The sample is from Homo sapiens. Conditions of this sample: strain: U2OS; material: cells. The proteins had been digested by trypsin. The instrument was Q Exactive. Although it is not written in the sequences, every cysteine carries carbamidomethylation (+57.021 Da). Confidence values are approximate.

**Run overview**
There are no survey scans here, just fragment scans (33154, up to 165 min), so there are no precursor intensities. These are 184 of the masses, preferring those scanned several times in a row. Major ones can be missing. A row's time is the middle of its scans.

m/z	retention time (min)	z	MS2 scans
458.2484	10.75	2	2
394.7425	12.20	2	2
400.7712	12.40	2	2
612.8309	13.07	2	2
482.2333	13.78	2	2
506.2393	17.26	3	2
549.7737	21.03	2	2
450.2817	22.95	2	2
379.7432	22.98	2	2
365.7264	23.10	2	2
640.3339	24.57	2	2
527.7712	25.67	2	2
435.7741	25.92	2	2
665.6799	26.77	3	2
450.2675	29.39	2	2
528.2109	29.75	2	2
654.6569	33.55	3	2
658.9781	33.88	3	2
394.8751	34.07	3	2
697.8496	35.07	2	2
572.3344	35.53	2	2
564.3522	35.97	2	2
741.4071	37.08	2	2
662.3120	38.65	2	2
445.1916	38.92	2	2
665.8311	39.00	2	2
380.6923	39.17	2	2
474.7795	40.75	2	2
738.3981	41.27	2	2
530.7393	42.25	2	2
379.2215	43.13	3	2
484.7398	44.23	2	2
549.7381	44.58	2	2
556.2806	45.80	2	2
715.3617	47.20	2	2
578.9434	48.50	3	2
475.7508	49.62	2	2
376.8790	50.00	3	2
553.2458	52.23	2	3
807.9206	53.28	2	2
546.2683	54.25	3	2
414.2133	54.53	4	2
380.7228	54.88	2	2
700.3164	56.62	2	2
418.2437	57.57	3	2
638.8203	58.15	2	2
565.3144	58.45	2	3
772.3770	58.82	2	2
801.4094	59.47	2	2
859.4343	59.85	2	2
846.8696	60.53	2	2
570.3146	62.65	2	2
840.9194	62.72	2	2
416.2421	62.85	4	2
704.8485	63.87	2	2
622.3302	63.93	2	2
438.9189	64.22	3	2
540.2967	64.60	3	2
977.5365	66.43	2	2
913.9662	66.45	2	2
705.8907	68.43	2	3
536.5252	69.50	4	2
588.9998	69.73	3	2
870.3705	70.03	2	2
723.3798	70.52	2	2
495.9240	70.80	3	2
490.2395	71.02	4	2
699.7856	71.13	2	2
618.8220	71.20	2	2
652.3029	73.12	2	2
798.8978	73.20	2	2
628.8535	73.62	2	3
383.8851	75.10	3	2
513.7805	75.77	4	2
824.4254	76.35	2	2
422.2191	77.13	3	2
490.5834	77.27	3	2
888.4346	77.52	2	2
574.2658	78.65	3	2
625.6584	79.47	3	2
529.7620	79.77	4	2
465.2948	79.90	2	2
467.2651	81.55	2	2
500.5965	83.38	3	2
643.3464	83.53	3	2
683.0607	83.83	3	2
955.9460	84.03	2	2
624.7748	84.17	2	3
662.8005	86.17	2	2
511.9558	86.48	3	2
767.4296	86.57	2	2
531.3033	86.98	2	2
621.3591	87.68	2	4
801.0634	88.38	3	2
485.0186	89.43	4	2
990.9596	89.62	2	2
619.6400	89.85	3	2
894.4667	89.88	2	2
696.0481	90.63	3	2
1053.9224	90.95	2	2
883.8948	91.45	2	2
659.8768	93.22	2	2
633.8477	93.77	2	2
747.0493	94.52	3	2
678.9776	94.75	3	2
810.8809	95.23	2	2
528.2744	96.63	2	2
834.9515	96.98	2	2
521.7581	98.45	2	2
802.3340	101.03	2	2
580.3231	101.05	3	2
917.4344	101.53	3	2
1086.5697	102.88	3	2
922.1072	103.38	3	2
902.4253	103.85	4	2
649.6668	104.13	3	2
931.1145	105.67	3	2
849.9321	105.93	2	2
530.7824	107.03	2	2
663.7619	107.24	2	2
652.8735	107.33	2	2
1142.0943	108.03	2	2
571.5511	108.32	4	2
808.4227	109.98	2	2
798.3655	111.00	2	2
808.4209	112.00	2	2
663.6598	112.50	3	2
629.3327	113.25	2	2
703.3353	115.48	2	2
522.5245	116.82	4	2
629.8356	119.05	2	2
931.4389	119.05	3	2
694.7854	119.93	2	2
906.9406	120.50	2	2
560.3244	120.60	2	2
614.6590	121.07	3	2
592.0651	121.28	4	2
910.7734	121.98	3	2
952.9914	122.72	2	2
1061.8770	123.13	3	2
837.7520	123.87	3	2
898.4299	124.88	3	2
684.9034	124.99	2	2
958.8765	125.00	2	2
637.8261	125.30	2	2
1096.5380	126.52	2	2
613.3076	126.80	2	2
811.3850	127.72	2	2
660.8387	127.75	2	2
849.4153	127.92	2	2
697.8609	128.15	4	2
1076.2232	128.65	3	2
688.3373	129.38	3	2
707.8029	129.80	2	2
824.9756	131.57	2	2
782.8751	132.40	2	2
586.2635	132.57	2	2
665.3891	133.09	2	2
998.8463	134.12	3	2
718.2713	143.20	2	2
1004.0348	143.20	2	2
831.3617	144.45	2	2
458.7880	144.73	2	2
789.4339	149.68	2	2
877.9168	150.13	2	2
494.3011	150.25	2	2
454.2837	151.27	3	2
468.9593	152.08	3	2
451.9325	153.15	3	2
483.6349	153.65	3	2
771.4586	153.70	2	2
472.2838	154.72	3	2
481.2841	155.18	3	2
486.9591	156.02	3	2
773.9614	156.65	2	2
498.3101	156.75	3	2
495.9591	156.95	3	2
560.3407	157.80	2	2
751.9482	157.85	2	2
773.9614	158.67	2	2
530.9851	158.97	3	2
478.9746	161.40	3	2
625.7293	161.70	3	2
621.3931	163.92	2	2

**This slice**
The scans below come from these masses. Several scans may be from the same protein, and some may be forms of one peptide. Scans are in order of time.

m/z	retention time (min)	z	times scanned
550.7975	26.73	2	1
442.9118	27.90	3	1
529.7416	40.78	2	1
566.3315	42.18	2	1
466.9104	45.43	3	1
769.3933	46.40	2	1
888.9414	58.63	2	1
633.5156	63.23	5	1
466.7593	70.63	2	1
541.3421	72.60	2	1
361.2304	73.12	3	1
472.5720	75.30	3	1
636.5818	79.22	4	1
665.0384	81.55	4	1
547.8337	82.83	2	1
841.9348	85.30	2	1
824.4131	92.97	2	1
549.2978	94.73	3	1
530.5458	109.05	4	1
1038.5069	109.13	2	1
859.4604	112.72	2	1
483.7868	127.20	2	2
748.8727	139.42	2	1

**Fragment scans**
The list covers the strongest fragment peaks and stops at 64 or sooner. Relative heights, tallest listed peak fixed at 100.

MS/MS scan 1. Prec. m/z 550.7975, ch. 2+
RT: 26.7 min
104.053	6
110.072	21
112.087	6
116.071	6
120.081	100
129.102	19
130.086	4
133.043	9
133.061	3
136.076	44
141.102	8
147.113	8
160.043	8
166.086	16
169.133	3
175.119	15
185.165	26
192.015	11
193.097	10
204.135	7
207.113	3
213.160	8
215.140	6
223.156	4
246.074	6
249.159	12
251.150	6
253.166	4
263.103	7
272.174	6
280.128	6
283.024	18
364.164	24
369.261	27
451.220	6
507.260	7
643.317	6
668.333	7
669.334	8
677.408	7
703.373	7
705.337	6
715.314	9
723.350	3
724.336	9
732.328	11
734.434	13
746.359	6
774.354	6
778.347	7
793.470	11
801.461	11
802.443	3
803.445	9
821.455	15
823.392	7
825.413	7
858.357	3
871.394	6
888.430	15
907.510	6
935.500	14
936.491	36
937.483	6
Interpreted peaks: 166.086 y1 +F; 280.128 y2 +N; 732.328 y8; 888.430 y9 +R; 213.160 b2 +VL; 369.261 b3 +R; 677.408 b7; 734.434 b8 +G; 821.455 b9 +S; 935.500 b10 +N; 263.103 y2-NH3; 715.314 y8-NH3; 871.394 y9-NH3; 803.445 b9-H2O; 185.165 a2; 793.470 a9; 907.510 a10; 112.087 imm(R-NH3); 120.081 imm(F)
Possible sequences: {"VLRPPGGGSNF": "99%"}
From: Jupiter microtubule associated homolog 1 (JPT1, Q9UK76)

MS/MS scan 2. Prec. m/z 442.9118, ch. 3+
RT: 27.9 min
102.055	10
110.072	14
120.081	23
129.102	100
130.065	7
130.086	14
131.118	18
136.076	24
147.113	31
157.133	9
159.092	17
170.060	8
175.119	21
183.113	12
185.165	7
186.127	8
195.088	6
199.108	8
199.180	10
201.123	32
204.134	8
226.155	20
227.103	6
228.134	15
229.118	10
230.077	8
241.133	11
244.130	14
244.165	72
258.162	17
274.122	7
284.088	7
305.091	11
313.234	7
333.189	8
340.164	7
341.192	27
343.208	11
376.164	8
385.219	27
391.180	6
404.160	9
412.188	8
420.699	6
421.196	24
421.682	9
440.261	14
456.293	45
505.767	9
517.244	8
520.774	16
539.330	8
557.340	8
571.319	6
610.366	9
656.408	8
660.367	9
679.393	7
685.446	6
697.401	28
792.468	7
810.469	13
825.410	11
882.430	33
Interpreted peaks: 147.113 y1 +K; 204.134 y2 +G; 341.192 y3 +H; 440.261 y4 +V; 539.330 y5 +V; 697.401 y7 +GT; 274.122 b2 +LC; 517.244 b5 +SGV; 129.102 y1-H2O; 130.086 y1-NH3; 679.393 y7-H2O; 792.468 y8-H2O; 110.072 imm(H)
Possible sequences: {"LCSGVLGTVVHGK": "99%"}
From: Mitochondrial carrier homolog 2 (MTCH2, Q9Y6C9)

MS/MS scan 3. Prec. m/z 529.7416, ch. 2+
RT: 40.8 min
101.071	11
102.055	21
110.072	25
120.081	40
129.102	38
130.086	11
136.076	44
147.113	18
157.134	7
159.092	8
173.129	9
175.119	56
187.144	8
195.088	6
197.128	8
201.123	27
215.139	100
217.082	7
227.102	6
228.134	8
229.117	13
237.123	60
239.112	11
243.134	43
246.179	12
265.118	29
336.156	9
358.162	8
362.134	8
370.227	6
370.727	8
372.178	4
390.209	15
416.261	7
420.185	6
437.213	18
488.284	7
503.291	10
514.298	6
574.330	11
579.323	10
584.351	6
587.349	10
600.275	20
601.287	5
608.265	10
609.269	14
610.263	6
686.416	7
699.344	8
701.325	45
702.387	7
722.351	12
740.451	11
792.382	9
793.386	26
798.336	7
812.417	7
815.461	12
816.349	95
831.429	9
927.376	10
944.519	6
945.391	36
Interpreted peaks: 175.119 y1 +R; 437.213 y3 +FD; 600.275 y4 +Y; 701.325 y5 +T; 816.349 y6 +D; 945.391 y7 +E; 243.134 b2 +LE; 358.162 b3 +D; 420.185 y3-NH3; 798.336 y6-H2O; 927.376 y7-H2O; 215.139 a2; 217.082 internal DT; 237.123 internal TY-CO; 265.118 internal TY; 102.055 imm(E); 120.081 imm(F); 136.076 imm(Y)
Possible sequences: {"LEDTYFDR": "99%"}
From: Hydroxymethylglutaryl-CoA synthase, cytoplasmic (HMGCS1, Q01581)

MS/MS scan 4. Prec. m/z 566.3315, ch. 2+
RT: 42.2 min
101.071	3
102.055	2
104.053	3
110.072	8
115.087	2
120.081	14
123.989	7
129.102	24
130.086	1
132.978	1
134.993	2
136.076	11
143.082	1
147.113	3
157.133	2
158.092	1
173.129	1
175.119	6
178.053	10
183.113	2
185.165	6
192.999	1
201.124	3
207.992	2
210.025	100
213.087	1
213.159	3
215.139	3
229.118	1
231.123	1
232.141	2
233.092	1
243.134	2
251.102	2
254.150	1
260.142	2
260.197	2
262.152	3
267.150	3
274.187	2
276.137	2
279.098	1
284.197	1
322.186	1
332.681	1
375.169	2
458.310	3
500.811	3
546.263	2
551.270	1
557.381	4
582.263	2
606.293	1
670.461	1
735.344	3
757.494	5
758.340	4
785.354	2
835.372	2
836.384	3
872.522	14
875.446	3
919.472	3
Interpreted peaks: 175.119 y1 +R; 232.141 y2 +G; 458.310 y4 +LL; 557.381 y5 +V; 670.461 y6 +L; 757.494 y7 +S; 872.522 y8 +D; 500.811 y9++ +K; 260.142 b2 +MK; 375.169 b3 +D; 158.092 y1-NH3; 104.053 imm(M)
Possible sequences: {"MKDSLVLLGR": "90%"}
From: Probable cytosolic iron-sulfur protein assembly protein CIAO1 (CIAO1, O76071)

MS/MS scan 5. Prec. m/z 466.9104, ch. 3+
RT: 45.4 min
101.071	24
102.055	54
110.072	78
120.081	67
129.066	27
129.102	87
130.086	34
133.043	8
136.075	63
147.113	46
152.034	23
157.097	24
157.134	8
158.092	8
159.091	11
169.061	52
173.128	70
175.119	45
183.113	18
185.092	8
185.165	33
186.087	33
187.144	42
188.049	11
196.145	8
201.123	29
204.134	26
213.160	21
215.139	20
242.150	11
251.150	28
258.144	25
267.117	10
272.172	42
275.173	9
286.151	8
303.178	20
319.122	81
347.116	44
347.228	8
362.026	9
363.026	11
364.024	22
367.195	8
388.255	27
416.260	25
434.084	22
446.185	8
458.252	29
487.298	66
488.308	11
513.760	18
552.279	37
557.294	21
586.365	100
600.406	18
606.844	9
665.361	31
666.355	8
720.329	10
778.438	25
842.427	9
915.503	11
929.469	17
Interpreted peaks: 147.113 y1 +K; 275.173 y2 +Q; 552.279 y4 +YN; 665.361 y5 +I; 778.438 y6 +L; 929.469 y7 +E(na); 129.066 b2 +GA; 186.087 b3 +G; 129.102 y1-H2O; 130.086 y1-NH3; 258.144 y2-NH3; 101.071 a2; 158.092 a3; 136.075 imm(Y)
Possible sequences: {"GAGAGRELIYNQK with a sodium ion in place of a proton (+21.982 Da) (unlocalised)": "90%"}
From: Signal-regulatory protein beta-1 (SIRPB1, O00241)

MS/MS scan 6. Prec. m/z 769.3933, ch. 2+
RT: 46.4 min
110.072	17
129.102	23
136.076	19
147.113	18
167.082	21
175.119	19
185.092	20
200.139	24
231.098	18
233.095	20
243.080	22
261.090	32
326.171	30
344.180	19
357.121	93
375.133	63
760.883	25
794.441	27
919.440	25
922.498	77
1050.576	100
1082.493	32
Interpreted peaks: 147.113 y1 +K; 794.441 y6; 922.498 y7 +Q; 1050.576 y8 +Q; 261.090 b2 +EM; 375.133 b3 +N; 129.102 y1-H2O; 243.080 b2-H2O; 357.121 b3-H2O; 233.095 a2; 760.883 parent-NH3++; 136.076 imm(Y)
Possible sequences: {"EMNIQQLTNYRK": "99%"}
From: Calretinin (CALB2, P22676)

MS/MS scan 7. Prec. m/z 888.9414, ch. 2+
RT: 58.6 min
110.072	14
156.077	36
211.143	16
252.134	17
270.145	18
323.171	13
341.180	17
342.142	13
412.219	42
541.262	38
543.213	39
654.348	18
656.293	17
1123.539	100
Interpreted peaks: 156.077 y1 +H; 342.142 y3 +GE; 543.213 y5 +SN; 656.293 y6 +I; 1123.539 y11; 211.143 b2 +LP; 654.348 b7; 252.134 internal PAT-H2O; 270.145 internal PAT; 341.180 internal PATA; 412.219 internal PATAA; 541.262 internal PATAAE; 110.072 imm(H)
Possible sequences: {"LPATAAEPEAAVISNGEH": "90%"}
From: Hydroxymethylglutaryl-CoA synthase, cytoplasmic (HMGCS1, Q01581)

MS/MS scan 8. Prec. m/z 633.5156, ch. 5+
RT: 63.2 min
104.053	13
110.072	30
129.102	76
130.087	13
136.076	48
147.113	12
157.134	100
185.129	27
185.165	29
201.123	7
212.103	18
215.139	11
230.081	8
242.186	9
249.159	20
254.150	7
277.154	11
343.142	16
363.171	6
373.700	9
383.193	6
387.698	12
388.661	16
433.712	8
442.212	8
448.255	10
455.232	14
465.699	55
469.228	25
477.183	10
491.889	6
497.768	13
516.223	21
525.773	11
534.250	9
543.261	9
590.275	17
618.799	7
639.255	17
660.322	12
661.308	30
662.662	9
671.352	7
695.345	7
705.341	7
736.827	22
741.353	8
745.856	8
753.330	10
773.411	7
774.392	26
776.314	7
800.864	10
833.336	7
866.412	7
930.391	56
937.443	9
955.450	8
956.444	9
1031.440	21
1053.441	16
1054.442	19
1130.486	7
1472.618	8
Interpreted peaks: none made
Possible sequences: none found

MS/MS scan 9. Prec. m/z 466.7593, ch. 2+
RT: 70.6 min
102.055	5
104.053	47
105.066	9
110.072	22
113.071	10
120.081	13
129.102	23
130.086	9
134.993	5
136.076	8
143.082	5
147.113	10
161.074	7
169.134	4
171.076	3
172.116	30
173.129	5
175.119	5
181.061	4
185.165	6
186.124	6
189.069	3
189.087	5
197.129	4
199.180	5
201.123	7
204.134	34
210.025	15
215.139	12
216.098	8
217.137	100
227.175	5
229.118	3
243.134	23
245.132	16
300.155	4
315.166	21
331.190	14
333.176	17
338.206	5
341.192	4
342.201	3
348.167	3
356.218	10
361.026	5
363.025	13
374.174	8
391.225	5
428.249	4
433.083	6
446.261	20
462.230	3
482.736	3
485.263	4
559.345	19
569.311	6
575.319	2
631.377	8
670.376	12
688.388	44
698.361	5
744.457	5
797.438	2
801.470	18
Interpreted peaks: 147.113 y1 +K; 204.134 y2 +G; 333.176 y3 +E; 446.261 y4 +L; 559.345 y5 +I; 688.388 y6 +E; 801.470 y7 +L; 245.132 b2 +ML; 374.174 b3 +E; 129.102 y1-H2O; 130.086 y1-NH3; 186.124 y2-H2O; 315.166 y3-H2O; 428.249 y4-H2O; 670.376 y6-H2O; 217.137 a2; 199.180 internal IL-CO; 215.139 internal LE-CO; 227.175 internal IL; 243.134 internal LE; 300.155 internal LEG; 338.206 internal LEI-H2O; 356.218 internal LEI; 485.263 internal EILE; 102.055 imm(E); 104.053 imm(M)
Possible sequences: {"MLEILEGK": "99%"}
From: Eukaryotic translation initiation factor 4 gamma 2 (EIF4G2, P78344)

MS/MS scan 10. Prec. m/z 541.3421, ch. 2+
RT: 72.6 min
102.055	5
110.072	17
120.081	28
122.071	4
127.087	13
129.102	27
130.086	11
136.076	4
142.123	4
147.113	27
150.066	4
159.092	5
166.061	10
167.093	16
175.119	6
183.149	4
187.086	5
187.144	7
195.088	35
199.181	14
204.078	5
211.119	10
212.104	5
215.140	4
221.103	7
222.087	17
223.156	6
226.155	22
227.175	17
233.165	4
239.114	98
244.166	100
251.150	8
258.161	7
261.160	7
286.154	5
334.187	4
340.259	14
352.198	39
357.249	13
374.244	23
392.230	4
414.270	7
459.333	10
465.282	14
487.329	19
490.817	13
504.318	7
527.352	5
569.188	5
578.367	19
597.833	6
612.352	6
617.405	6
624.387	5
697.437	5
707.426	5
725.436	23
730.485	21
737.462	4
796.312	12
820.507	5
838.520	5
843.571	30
Interpreted peaks: 147.113 y1 +K; 244.166 y2 +P; 357.249 y3 +L; 504.318 y4 +F; 617.405 y5 +L; 730.485 y6 +L; 843.571 y7 +I; 490.817 y8++ +H; 239.114 b2 +TH; 352.198 b3 +I; 465.282 b4 +L; 578.367 b5 +L; 725.436 b6 +F; 838.520 b7 +L; 129.102 y1-H2O; 130.086 y1-NH3; 226.155 y2-H2O; 221.103 b2-H2O; 334.187 b3-H2O; 707.426 b6-H2O; 820.507 b7-H2O; 211.119 a2; 697.437 a6; 199.181 internal IL-CO; 223.156 internal HI-CO; 227.175 internal IL; 233.165 internal LF-CO; 251.150 internal HI; 261.160 internal LF; 340.259 internal ILL; 374.244 internal LLF; 487.329 internal ILLF; 110.072 imm(H); 120.081 imm(F)
Possible sequences: {"THILLFLPK": "99%"}
From: Protein disulfide-isomerase (P4HB, P07237)

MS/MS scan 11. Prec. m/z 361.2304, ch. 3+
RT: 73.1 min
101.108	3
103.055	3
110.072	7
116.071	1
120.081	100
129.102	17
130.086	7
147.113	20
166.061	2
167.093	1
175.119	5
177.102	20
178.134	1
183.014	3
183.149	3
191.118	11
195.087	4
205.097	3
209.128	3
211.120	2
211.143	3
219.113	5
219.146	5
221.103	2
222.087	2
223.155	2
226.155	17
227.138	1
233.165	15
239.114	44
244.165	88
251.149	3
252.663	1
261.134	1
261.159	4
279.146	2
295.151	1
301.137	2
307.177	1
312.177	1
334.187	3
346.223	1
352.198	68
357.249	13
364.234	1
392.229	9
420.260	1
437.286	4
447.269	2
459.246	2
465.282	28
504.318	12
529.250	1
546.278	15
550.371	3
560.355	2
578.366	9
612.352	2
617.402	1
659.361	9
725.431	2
The same neutral mass as scan 10, at another charge. The peaks in common include that scan's b4, b5, b6, y1, y2, y3, y4 and y5.
Interpreted peaks: 147.113 y1 +K; 244.165 y2 +P; 357.249 y3 +L; 504.318 y4 +F; 252.663 y4++; 617.402 y5 +L; 239.114 b2 +TH; 352.198 b3 +I; 465.282 b4 +L; 578.366 b5 +L; 725.431 b6 +F; 129.102 y1-H2O; 130.086 y1-NH3; 226.155 y2-H2O; 227.138 y2-NH3; 221.103 b2-H2O; 334.187 b3-H2O; 447.269 b4-H2O; 560.355 b5-H2O; 211.120 a2; 437.286 a4; 550.371 a5; 183.149 internal LP-CO; 211.143 internal LP; 223.155 internal HI-CO; 233.165 internal LF-CO; 251.149 internal HI; 261.159 internal LF; 364.234 internal HIL; 101.108 imm(K); 110.072 imm(H); 120.081 imm(F)
Possible sequences: {"THILLFLPK": "99%"}
From: Protein disulfide-isomerase (P4HB, P07237)

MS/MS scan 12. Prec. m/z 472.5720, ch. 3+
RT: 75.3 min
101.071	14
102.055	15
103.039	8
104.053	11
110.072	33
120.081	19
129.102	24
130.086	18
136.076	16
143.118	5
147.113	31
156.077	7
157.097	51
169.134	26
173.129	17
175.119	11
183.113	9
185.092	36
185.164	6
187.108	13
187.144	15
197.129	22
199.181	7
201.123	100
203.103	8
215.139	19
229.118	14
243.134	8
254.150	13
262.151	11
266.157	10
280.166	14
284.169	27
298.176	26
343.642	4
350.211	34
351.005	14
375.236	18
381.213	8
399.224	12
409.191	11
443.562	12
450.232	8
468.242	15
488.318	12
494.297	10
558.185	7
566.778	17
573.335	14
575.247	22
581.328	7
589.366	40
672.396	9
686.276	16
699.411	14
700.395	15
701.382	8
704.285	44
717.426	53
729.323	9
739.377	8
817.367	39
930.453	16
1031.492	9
Interpreted peaks: 147.113 y1 +K; 284.169 y2 +H; 575.247 y4 +CM; 704.285 y5 +E; 817.367 y6 +L; 409.191 y6++; 930.453 y7 +L; 1031.492 y8 +T; 566.778 y9++ +T; 443.562 y11+++ +PV; 185.092 b2 +SP; 129.102 y1-H2O; 130.086 y1-NH3; 686.276 y5-H2O; 343.642 y5-H2O++; 468.242 b5-H2O; 581.328 b6-H2O; 157.097 a2; 280.166 internal PVT-H2O; 298.176 internal PVT; 399.224 internal PVTT; 102.055 imm(E); 104.053 imm(M); 110.072 imm(H)
Possible sequences: {"SPVTTLLECMHK": "99%"}
From: Double-stranded RNA-specific adenosine deaminase (ADAR, P55265)

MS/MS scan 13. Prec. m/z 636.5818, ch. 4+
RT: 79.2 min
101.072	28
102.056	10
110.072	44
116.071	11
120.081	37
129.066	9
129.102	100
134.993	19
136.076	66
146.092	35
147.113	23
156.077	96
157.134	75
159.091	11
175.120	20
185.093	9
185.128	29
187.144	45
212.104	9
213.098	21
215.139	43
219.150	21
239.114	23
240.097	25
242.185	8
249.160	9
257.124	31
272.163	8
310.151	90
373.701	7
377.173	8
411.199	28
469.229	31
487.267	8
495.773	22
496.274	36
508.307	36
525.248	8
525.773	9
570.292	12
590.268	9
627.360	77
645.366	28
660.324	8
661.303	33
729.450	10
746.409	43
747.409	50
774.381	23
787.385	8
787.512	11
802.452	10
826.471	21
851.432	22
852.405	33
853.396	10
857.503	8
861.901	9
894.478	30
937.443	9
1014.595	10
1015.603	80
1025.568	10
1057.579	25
Interpreted peaks: 156.077 y1 +H; 213.098 y2 +G; 310.151 y3 +P; 411.199 y4 +T; 852.405 y8; 185.128 b2 +AL; 272.163 b3 +S; 661.303 b6 +DHH; 774.381 b7 +I; 937.443 b8 +Y; 469.229 b8++; 525.773 b9++ +L; 660.324 b12-H2O++; 157.134 a2; 102.056 imm(E); 110.072 imm(H); 136.076 imm(Y)
Possible sequences: {"ALSDHHIYLEGTLLKPNMVTPGH": "99%"}
From: Fructose-bisphosphate aldolase A (ALDOA, P04075)

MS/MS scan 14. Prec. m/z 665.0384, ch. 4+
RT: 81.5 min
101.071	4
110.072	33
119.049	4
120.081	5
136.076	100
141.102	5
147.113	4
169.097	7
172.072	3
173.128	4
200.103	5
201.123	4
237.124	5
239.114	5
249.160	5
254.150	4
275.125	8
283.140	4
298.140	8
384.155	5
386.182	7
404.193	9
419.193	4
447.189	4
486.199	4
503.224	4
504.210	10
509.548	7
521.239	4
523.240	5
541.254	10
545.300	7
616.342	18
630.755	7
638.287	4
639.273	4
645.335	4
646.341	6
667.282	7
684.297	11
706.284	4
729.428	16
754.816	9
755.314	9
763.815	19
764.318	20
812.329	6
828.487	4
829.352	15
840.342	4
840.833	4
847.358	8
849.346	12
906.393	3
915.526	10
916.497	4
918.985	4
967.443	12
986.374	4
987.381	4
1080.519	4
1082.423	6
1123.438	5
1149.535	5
Interpreted peaks: 404.193 y3 +HTF; 541.254 y4 +H; 1082.423 y9; 763.815 y13++; 509.548 y13+++; 849.346 y15++ +GN; 200.103 b2 +QA; 521.239 b5 +TYG; 684.297 b6 +Y; 847.358 b7 +Y; 386.182 y3-H2O; 523.240 y4-H2O; 812.329 y7-H2O; 706.284 y12-H2O++; 754.816 y13-H2O++; 840.342 y15-H2O++; 840.833 y15-NH3++; 283.140 b3-H2O; 447.189 b4-NH3; 503.224 b5-H2O; 504.210 b5-NH3; 667.282 b6-NH3; 829.352 b7-H2O; 101.071 a1; 141.102 internal PA-CO; 169.097 internal PA; 172.072 internal GN; 239.114 internal HT; 275.125 internal HH; 298.140 internal PAE; 384.155 internal YGY; 110.072 imm(H); 120.081 imm(F); 136.076 imm(Y); 755.314 y13-H2O++ iso1; 764.318 y13++ iso1
Possible sequences: {"QATYGYYLGNPAEFHDSSDHHTF": "90%"}
From: Reticulocalbin-1 (RCN1, Q15293)

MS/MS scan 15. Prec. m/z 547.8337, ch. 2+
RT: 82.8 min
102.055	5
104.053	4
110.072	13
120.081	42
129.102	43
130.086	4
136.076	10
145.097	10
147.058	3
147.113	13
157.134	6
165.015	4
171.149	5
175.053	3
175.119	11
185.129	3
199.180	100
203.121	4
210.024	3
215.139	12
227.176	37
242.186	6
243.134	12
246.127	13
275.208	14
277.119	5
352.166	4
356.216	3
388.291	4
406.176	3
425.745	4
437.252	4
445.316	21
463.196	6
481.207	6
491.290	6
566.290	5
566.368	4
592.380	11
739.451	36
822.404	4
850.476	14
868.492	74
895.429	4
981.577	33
Interpreted peaks: 147.113 y1 +K; 275.208 y2 +K; 388.291 y3 +L; 445.316 y4 +G; 592.380 y5 +F; 739.451 y6 +F; 868.492 y7 +E; 981.577 y8 +L; 491.290 y8++; 227.176 b2 +IL; 356.216 b3 +E; 129.102 y1-H2O; 130.086 y1-NH3; 850.476 y7-H2O; 425.745 y7-H2O++; 199.180 a2; 215.139 internal LE-CO; 242.186 internal LK; 243.134 internal LE; 277.119 internal EF; 352.166 internal FFG; 481.207 internal EFFG; 102.055 imm(E); 120.081 imm(F)
Possible sequences: {"ILEFFGLKK": "99%"}
From: Protein disulfide-isomerase (P4HB, P07237)

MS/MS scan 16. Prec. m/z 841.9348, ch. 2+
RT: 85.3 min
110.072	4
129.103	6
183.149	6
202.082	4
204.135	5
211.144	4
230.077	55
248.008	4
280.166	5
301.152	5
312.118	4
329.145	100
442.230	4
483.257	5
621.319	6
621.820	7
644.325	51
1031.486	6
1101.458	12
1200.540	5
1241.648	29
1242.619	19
Interpreted peaks: 204.135 y2 +GK; 644.325 y6; 1031.486 y10; 1241.648 y12 +PL; 621.319 y12++; 230.077 b2 +ND; 329.145 b3 +V; 442.230 b4 +L; 129.103 y1-H2O; 312.118 b3-NH3; 202.082 a2; 301.152 a3; 183.149 internal LP-CO; 211.144 internal LP; 621.820 y12++ iso1
Possible sequences: {"NDVLPLSNSVPEDVGK": "90%"}
From: Small glutamine-rich tetratricopeptide repeat-containing protein beta (SGTB, Q96EQ0)

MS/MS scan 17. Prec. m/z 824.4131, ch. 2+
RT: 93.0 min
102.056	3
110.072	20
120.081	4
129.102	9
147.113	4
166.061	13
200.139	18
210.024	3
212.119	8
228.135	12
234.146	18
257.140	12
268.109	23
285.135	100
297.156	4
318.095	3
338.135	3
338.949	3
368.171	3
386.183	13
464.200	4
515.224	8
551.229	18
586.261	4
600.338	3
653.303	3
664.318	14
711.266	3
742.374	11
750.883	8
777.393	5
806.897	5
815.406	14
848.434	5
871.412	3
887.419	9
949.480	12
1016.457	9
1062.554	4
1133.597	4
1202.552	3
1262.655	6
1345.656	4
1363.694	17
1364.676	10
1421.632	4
Interpreted peaks: 147.113 y1 +K; 234.146 y2 +S; 464.200 y4 +DD; 551.229 y5 +S; 664.318 y6 +L; 777.393 y7 +L; 848.434 y8 +A; 949.480 y9 +T; 1062.554 y10 +L; 1133.597 y11 +A; 1262.655 y12 +E; 1363.694 y13 +T; 750.883 y14++ +H; 285.135 b2 +FH; 386.183 b3 +T; 515.224 b4 +E; 586.261 b5 +A; 129.102 y1-H2O; 742.374 y14-NH3++; 368.171 b3-H2O; 257.140 a2; 815.406 parent-H2O++; 318.095 internal SDD; 102.056 imm(E); 110.072 imm(H); 120.081 imm(F)
Possible sequences: {"FHTEALTALLSDDSK": "99%"}
From: Eukaryotic peptide chain release factor subunit 1 (ETF1, P62495)

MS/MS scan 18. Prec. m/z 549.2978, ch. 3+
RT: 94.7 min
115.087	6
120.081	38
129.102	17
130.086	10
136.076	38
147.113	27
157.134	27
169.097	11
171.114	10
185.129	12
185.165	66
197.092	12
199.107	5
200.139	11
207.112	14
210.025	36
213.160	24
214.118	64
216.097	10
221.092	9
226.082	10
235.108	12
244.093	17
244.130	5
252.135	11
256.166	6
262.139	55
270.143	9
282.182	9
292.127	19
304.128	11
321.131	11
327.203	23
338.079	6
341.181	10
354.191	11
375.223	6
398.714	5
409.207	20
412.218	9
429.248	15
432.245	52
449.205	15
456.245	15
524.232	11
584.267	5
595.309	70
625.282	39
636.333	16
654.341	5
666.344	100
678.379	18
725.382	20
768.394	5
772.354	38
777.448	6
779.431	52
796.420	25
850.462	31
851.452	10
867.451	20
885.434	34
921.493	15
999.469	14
Interpreted peaks: 147.113 y1 +K; 262.139 y2 +D; 375.223 y3 +L; 432.245 y4 +G; 595.309 y5 +Y; 666.344 y6 +A; 779.431 y7 +L; 850.462 y8 +A; 921.493 y9 +A; 213.160 b2 +VI; 327.203 b3 +N; 456.245 b4 +E; 654.341 b6 +PT; 725.382 b7 +A; 796.420 b8 +A; 867.451 b9 +A; 129.102 y1-H2O; 130.086 y1-NH3; 244.130 y2-H2O; 636.333 b6-H2O; 185.165 a2; 157.134 internal AL-CO; 171.114 internal GL; 185.129 internal AL; 199.107 internal PT; 207.112 internal AY-CO; 214.118 internal AAA; 216.097 internal NE-CO; 221.092 internal YG; 226.082 internal NE-H2O; 235.108 internal AY; 244.093 internal NE; 252.135 internal PTA-H2O; 256.166 internal AAL; 270.143 internal PTA; 292.127 internal AYG; 341.181 internal PTAA; 412.218 internal PTAAA; 449.205 internal YGLD; 136.076 imm(Y)
Possible sequences: {"VINEPTAAALAYGLDK": "99%"}
From: Stress-70 protein, mitochondrial (HSPA9, P38646)

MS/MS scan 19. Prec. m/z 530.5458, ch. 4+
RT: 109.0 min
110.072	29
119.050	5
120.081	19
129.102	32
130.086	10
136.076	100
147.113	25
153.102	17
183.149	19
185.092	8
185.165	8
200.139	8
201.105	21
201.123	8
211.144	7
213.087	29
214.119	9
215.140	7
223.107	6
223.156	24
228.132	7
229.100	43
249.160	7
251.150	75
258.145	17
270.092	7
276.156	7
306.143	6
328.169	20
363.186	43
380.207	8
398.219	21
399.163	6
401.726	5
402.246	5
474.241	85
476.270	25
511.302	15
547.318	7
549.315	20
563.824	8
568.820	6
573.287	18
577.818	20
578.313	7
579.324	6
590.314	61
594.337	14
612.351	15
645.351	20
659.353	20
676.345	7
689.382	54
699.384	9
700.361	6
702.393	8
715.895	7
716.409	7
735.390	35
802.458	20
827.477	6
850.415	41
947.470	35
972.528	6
Interpreted peaks: 147.113 y1 +K; 276.156 y2 +E; 363.186 y3 +S; 476.270 y4 +L; 590.314 y5 +N; 689.382 y6 +V; 802.458 y7 +L; 251.150 b2 +HL; 398.219 b3 +F; 511.302 b4 +L; 612.351 b5 +T; 699.384 b6 +S; 827.477 b7 +K; 577.818 b10++ +PMV; 659.353 b11++ +Y; 715.895 b12++ +L; 129.102 y1-H2O; 130.086 y1-NH3; 258.145 y2-H2O; 573.287 y5-NH3; 380.207 b3-H2O; 594.337 b5-H2O; 568.820 b10-H2O++; 223.156 a2; 200.139 internal NL-CO; 201.105 internal PM-CO; 201.123 internal LS; 214.119 internal VN; 215.140 internal LT; 228.132 internal NL; 229.100 internal PM; 328.169 internal PMV; 110.072 imm(H); 120.081 imm(F); 136.076 imm(Y)
Possible sequences: {"HLFLTSKPMVYLVNLSEK": "99%"}
From: Obg-like ATPase 1 (OLA1, Q9NTK5)

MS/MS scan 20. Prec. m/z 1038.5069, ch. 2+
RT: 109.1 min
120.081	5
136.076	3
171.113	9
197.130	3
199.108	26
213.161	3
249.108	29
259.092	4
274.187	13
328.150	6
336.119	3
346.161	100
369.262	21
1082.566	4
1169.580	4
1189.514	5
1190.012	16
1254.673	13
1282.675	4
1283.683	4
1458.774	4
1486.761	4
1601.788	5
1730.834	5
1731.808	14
Interpreted peaks: 249.108 y2 +TE; 346.161 y3 +P; 213.161 b2 +VL; 369.262 b3 +R; 1082.566 b11; 1169.580 b12 +S; 1282.675 b13 +L; 1486.761 b15 +GF; 1601.788 b16 +D; 1730.834 b17 +E; 328.150 y3-H2O; 1458.774 a15; 171.113 internal LG; 199.108 internal PT; 120.081 imm(F); 1283.683 b13 iso1
Possible sequences: {"VLRPPGGGSNFSLGFDEPTE": "90%"}
From: Jupiter microtubule associated homolog 1 (JPT1, Q9UK76)

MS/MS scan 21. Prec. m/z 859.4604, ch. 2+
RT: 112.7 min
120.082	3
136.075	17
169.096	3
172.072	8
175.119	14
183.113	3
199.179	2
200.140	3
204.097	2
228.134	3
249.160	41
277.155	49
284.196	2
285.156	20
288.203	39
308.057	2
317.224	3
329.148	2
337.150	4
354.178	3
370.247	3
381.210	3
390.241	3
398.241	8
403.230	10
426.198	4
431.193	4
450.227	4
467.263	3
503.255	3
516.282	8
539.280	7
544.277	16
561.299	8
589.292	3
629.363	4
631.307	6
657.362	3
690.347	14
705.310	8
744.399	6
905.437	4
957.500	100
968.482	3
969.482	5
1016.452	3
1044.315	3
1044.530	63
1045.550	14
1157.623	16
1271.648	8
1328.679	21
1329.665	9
Interpreted peaks: 175.119 y1 +R; 288.203 y2 +L; 403.230 y3 +D; 589.292 y5 +AD; 690.347 y6 +T; 957.500 y9 +PAV; 1044.530 y10 +S; 1157.623 y11 +L; 1271.648 y12 +N; 1328.679 y13 +G; 277.155 b2 +LY; 390.241 b3 +I; 561.299 b5 +GN; 544.277 b5-NH3; 657.362 b6-NH3; 744.399 b7-NH3; 249.160 a2; 169.096 internal PA; 172.072 internal GN; 200.140 internal NL-CO; 228.134 internal NL; 285.156 internal IGN; 398.241 internal IGNL; 136.075 imm(Y)
Possible sequences: {"LYIGNLSPAVTADDLR": "99%"}
From: Insulin-like growth factor 2 mRNA-binding protein 2 (IGF2BP2, Q9Y6M1)

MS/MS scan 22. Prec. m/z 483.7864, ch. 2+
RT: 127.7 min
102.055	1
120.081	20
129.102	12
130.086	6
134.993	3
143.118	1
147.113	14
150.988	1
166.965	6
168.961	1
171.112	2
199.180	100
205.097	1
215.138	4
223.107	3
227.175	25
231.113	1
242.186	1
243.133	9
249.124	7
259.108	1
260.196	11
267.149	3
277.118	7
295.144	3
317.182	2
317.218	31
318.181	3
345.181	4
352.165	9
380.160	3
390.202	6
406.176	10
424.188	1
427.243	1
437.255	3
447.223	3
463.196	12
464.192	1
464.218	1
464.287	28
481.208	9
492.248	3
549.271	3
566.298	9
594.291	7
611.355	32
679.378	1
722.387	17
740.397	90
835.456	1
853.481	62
Against scan 15, the neutral mass is about 128.09 Da lighter. The peaks in common include that scan's b2 and y1. Moved by the same mass: that scan's y3 to 260.196 (y2 here), y4 to 317.218 (y3 here), y5 to 464.287 (y4 here), y6 to 611.355 (y5 here), y7 to 740.397 (y6 here).
Interpreted peaks: 147.113 y1 +K; 260.196 y2 +L; 317.218 y3 +G; 464.287 y4 +F; 611.355 y5 +F; 740.397 y6 +E; 853.481 y7 +L; 427.243 y7++; 227.175 b2 +IL; 129.102 y1-H2O; 130.086 y1-NH3; 242.186 y2-H2O; 722.387 y6-H2O; 199.180 a2; 143.118 internal GL-CO; 171.112 internal GL; 205.097 internal FG; 215.138 internal LE-CO; 243.133 internal LE; 249.124 internal EF-CO; 259.108 internal EF-H2O; 267.149 internal FF-CO; 277.118 internal EF; 295.144 internal FF; 318.181 internal FGL; 352.165 internal FFG; 390.202 internal LEF; 406.176 internal EFF-H2O; 424.188 internal EFF; 481.208 internal EFFG; 102.055 imm(E); 120.081 imm(F)
Possible sequences: {"ILEFFGLK": "99%"}
From: Protein disulfide-isomerase (P4HB, P07237)

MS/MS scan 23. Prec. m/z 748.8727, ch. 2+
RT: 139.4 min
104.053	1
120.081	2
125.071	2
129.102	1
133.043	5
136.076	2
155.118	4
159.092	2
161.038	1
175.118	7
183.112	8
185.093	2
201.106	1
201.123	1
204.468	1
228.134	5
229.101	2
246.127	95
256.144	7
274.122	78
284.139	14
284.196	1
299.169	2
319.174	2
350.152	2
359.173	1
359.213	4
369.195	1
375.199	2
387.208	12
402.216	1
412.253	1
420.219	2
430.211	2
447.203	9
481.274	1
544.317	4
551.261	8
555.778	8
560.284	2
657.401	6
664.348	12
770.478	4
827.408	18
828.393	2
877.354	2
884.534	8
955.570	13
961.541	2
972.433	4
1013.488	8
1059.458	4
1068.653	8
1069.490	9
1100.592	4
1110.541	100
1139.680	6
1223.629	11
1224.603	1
Interpreted peaks: 175.118 y1 +R; 319.174 y3 +SG; 420.219 y4 +T; 551.261 y5 +M; 664.348 y6 +I; 827.408 y7 +Y; 1013.488 y8 +W; 1110.541 y9 +P; 555.778 y9++; 1223.629 y10 +I; 274.122 b2 +CI; 387.208 b3 +I; 402.216 y4-H2O; 369.195 b3-H2O; 133.043 a1; 246.127 a2; 359.213 a3; 256.144 internal PW-CO; 284.139 internal PW; 350.152 internal WY; 447.203 internal PWY; 560.284 internal IPWY; 104.053 imm(M); 136.076 imm(Y); 159.092 imm(W)
Possible sequences: {"CIIPWYIMTSGR": "99%"}
From: UDP-N-acetylhexosamine pyrophosphorylase (UAP1, Q16222)
Likely co-fragmented peptide: AGVMALANLLQIQR (2+), giving 228.134 b3; 359.173 b4; 430.211 b5; 544.317 y4; 657.401 y5; 884.534 y7; 955.570 y8; 1068.653 y9

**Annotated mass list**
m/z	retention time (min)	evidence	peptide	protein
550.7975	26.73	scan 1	VLRPPGGGSNF	JPT1
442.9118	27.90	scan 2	LCSGVLGTVVHGK	MTCH2
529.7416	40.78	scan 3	LEDTYFDR	HMGCS1
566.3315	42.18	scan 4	MKDSLVLLGR	CIAO1
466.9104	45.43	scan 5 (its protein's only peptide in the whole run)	GAGAGRELIYNQK plus a sodium ion in place of a proton (+21.982 Da), site not determined	SIRPB1 (rests on one peptide)
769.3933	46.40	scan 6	EMNIQQLTNYRK	CALB2
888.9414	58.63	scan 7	LPATAAEPEAAVISNGEH	HMGCS1
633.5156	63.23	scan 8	unknown	-
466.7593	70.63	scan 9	MLEILEGK	EIF4G2
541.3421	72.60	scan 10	THILLFLPK	P4HB
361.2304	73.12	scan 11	THILLFLPK	P4HB
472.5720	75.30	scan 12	SPVTTLLECMHK	ADAR
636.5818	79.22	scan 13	ALSDHHIYLEGTLLKPNMVTPGH	ALDOA
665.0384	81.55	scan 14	QATYGYYLGNPAEFHDSSDHHTF	RCN1
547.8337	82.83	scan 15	ILEFFGLKK	P4HB
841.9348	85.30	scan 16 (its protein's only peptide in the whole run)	NDVLPLSNSVPEDVGK	SGTB (rests on one peptide)
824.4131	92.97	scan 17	FHTEALTALLSDDSK	ETF1
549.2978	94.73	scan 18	VINEPTAAALAYGLDK	HSPA9
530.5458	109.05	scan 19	HLFLTSKPMVYLVNLSEK	OLA1
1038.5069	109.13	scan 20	VLRPPGGGSNFSLGFDEPTE	JPT1
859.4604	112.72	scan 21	LYIGNLSPAVTADDLR	IGF2BP2
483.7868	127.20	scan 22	ILEFFGLK	P4HB
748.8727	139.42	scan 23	CIIPWYIMTSGR	UAP1

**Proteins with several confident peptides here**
- Scans 1 and 20: 2 peptides of Jupiter microtubule associated homolog 1 (JPT1, Q9UK76). These scans cover residues 20-39 of its 154 residues.
- Scans 3 and 7: 2 peptides of Hydroxymethylglutaryl-CoA synthase, cytoplasmic (HMGCS1, Q01581). These scans cover residues 306-313 and 503-520 of its 520 residues.
- Scans 10, 11, 15 and 22: 3 peptides of Protein disulfide-isomerase (P4HB, P07237). These scans cover residues 255-263 and 301-309 of its 508 residues.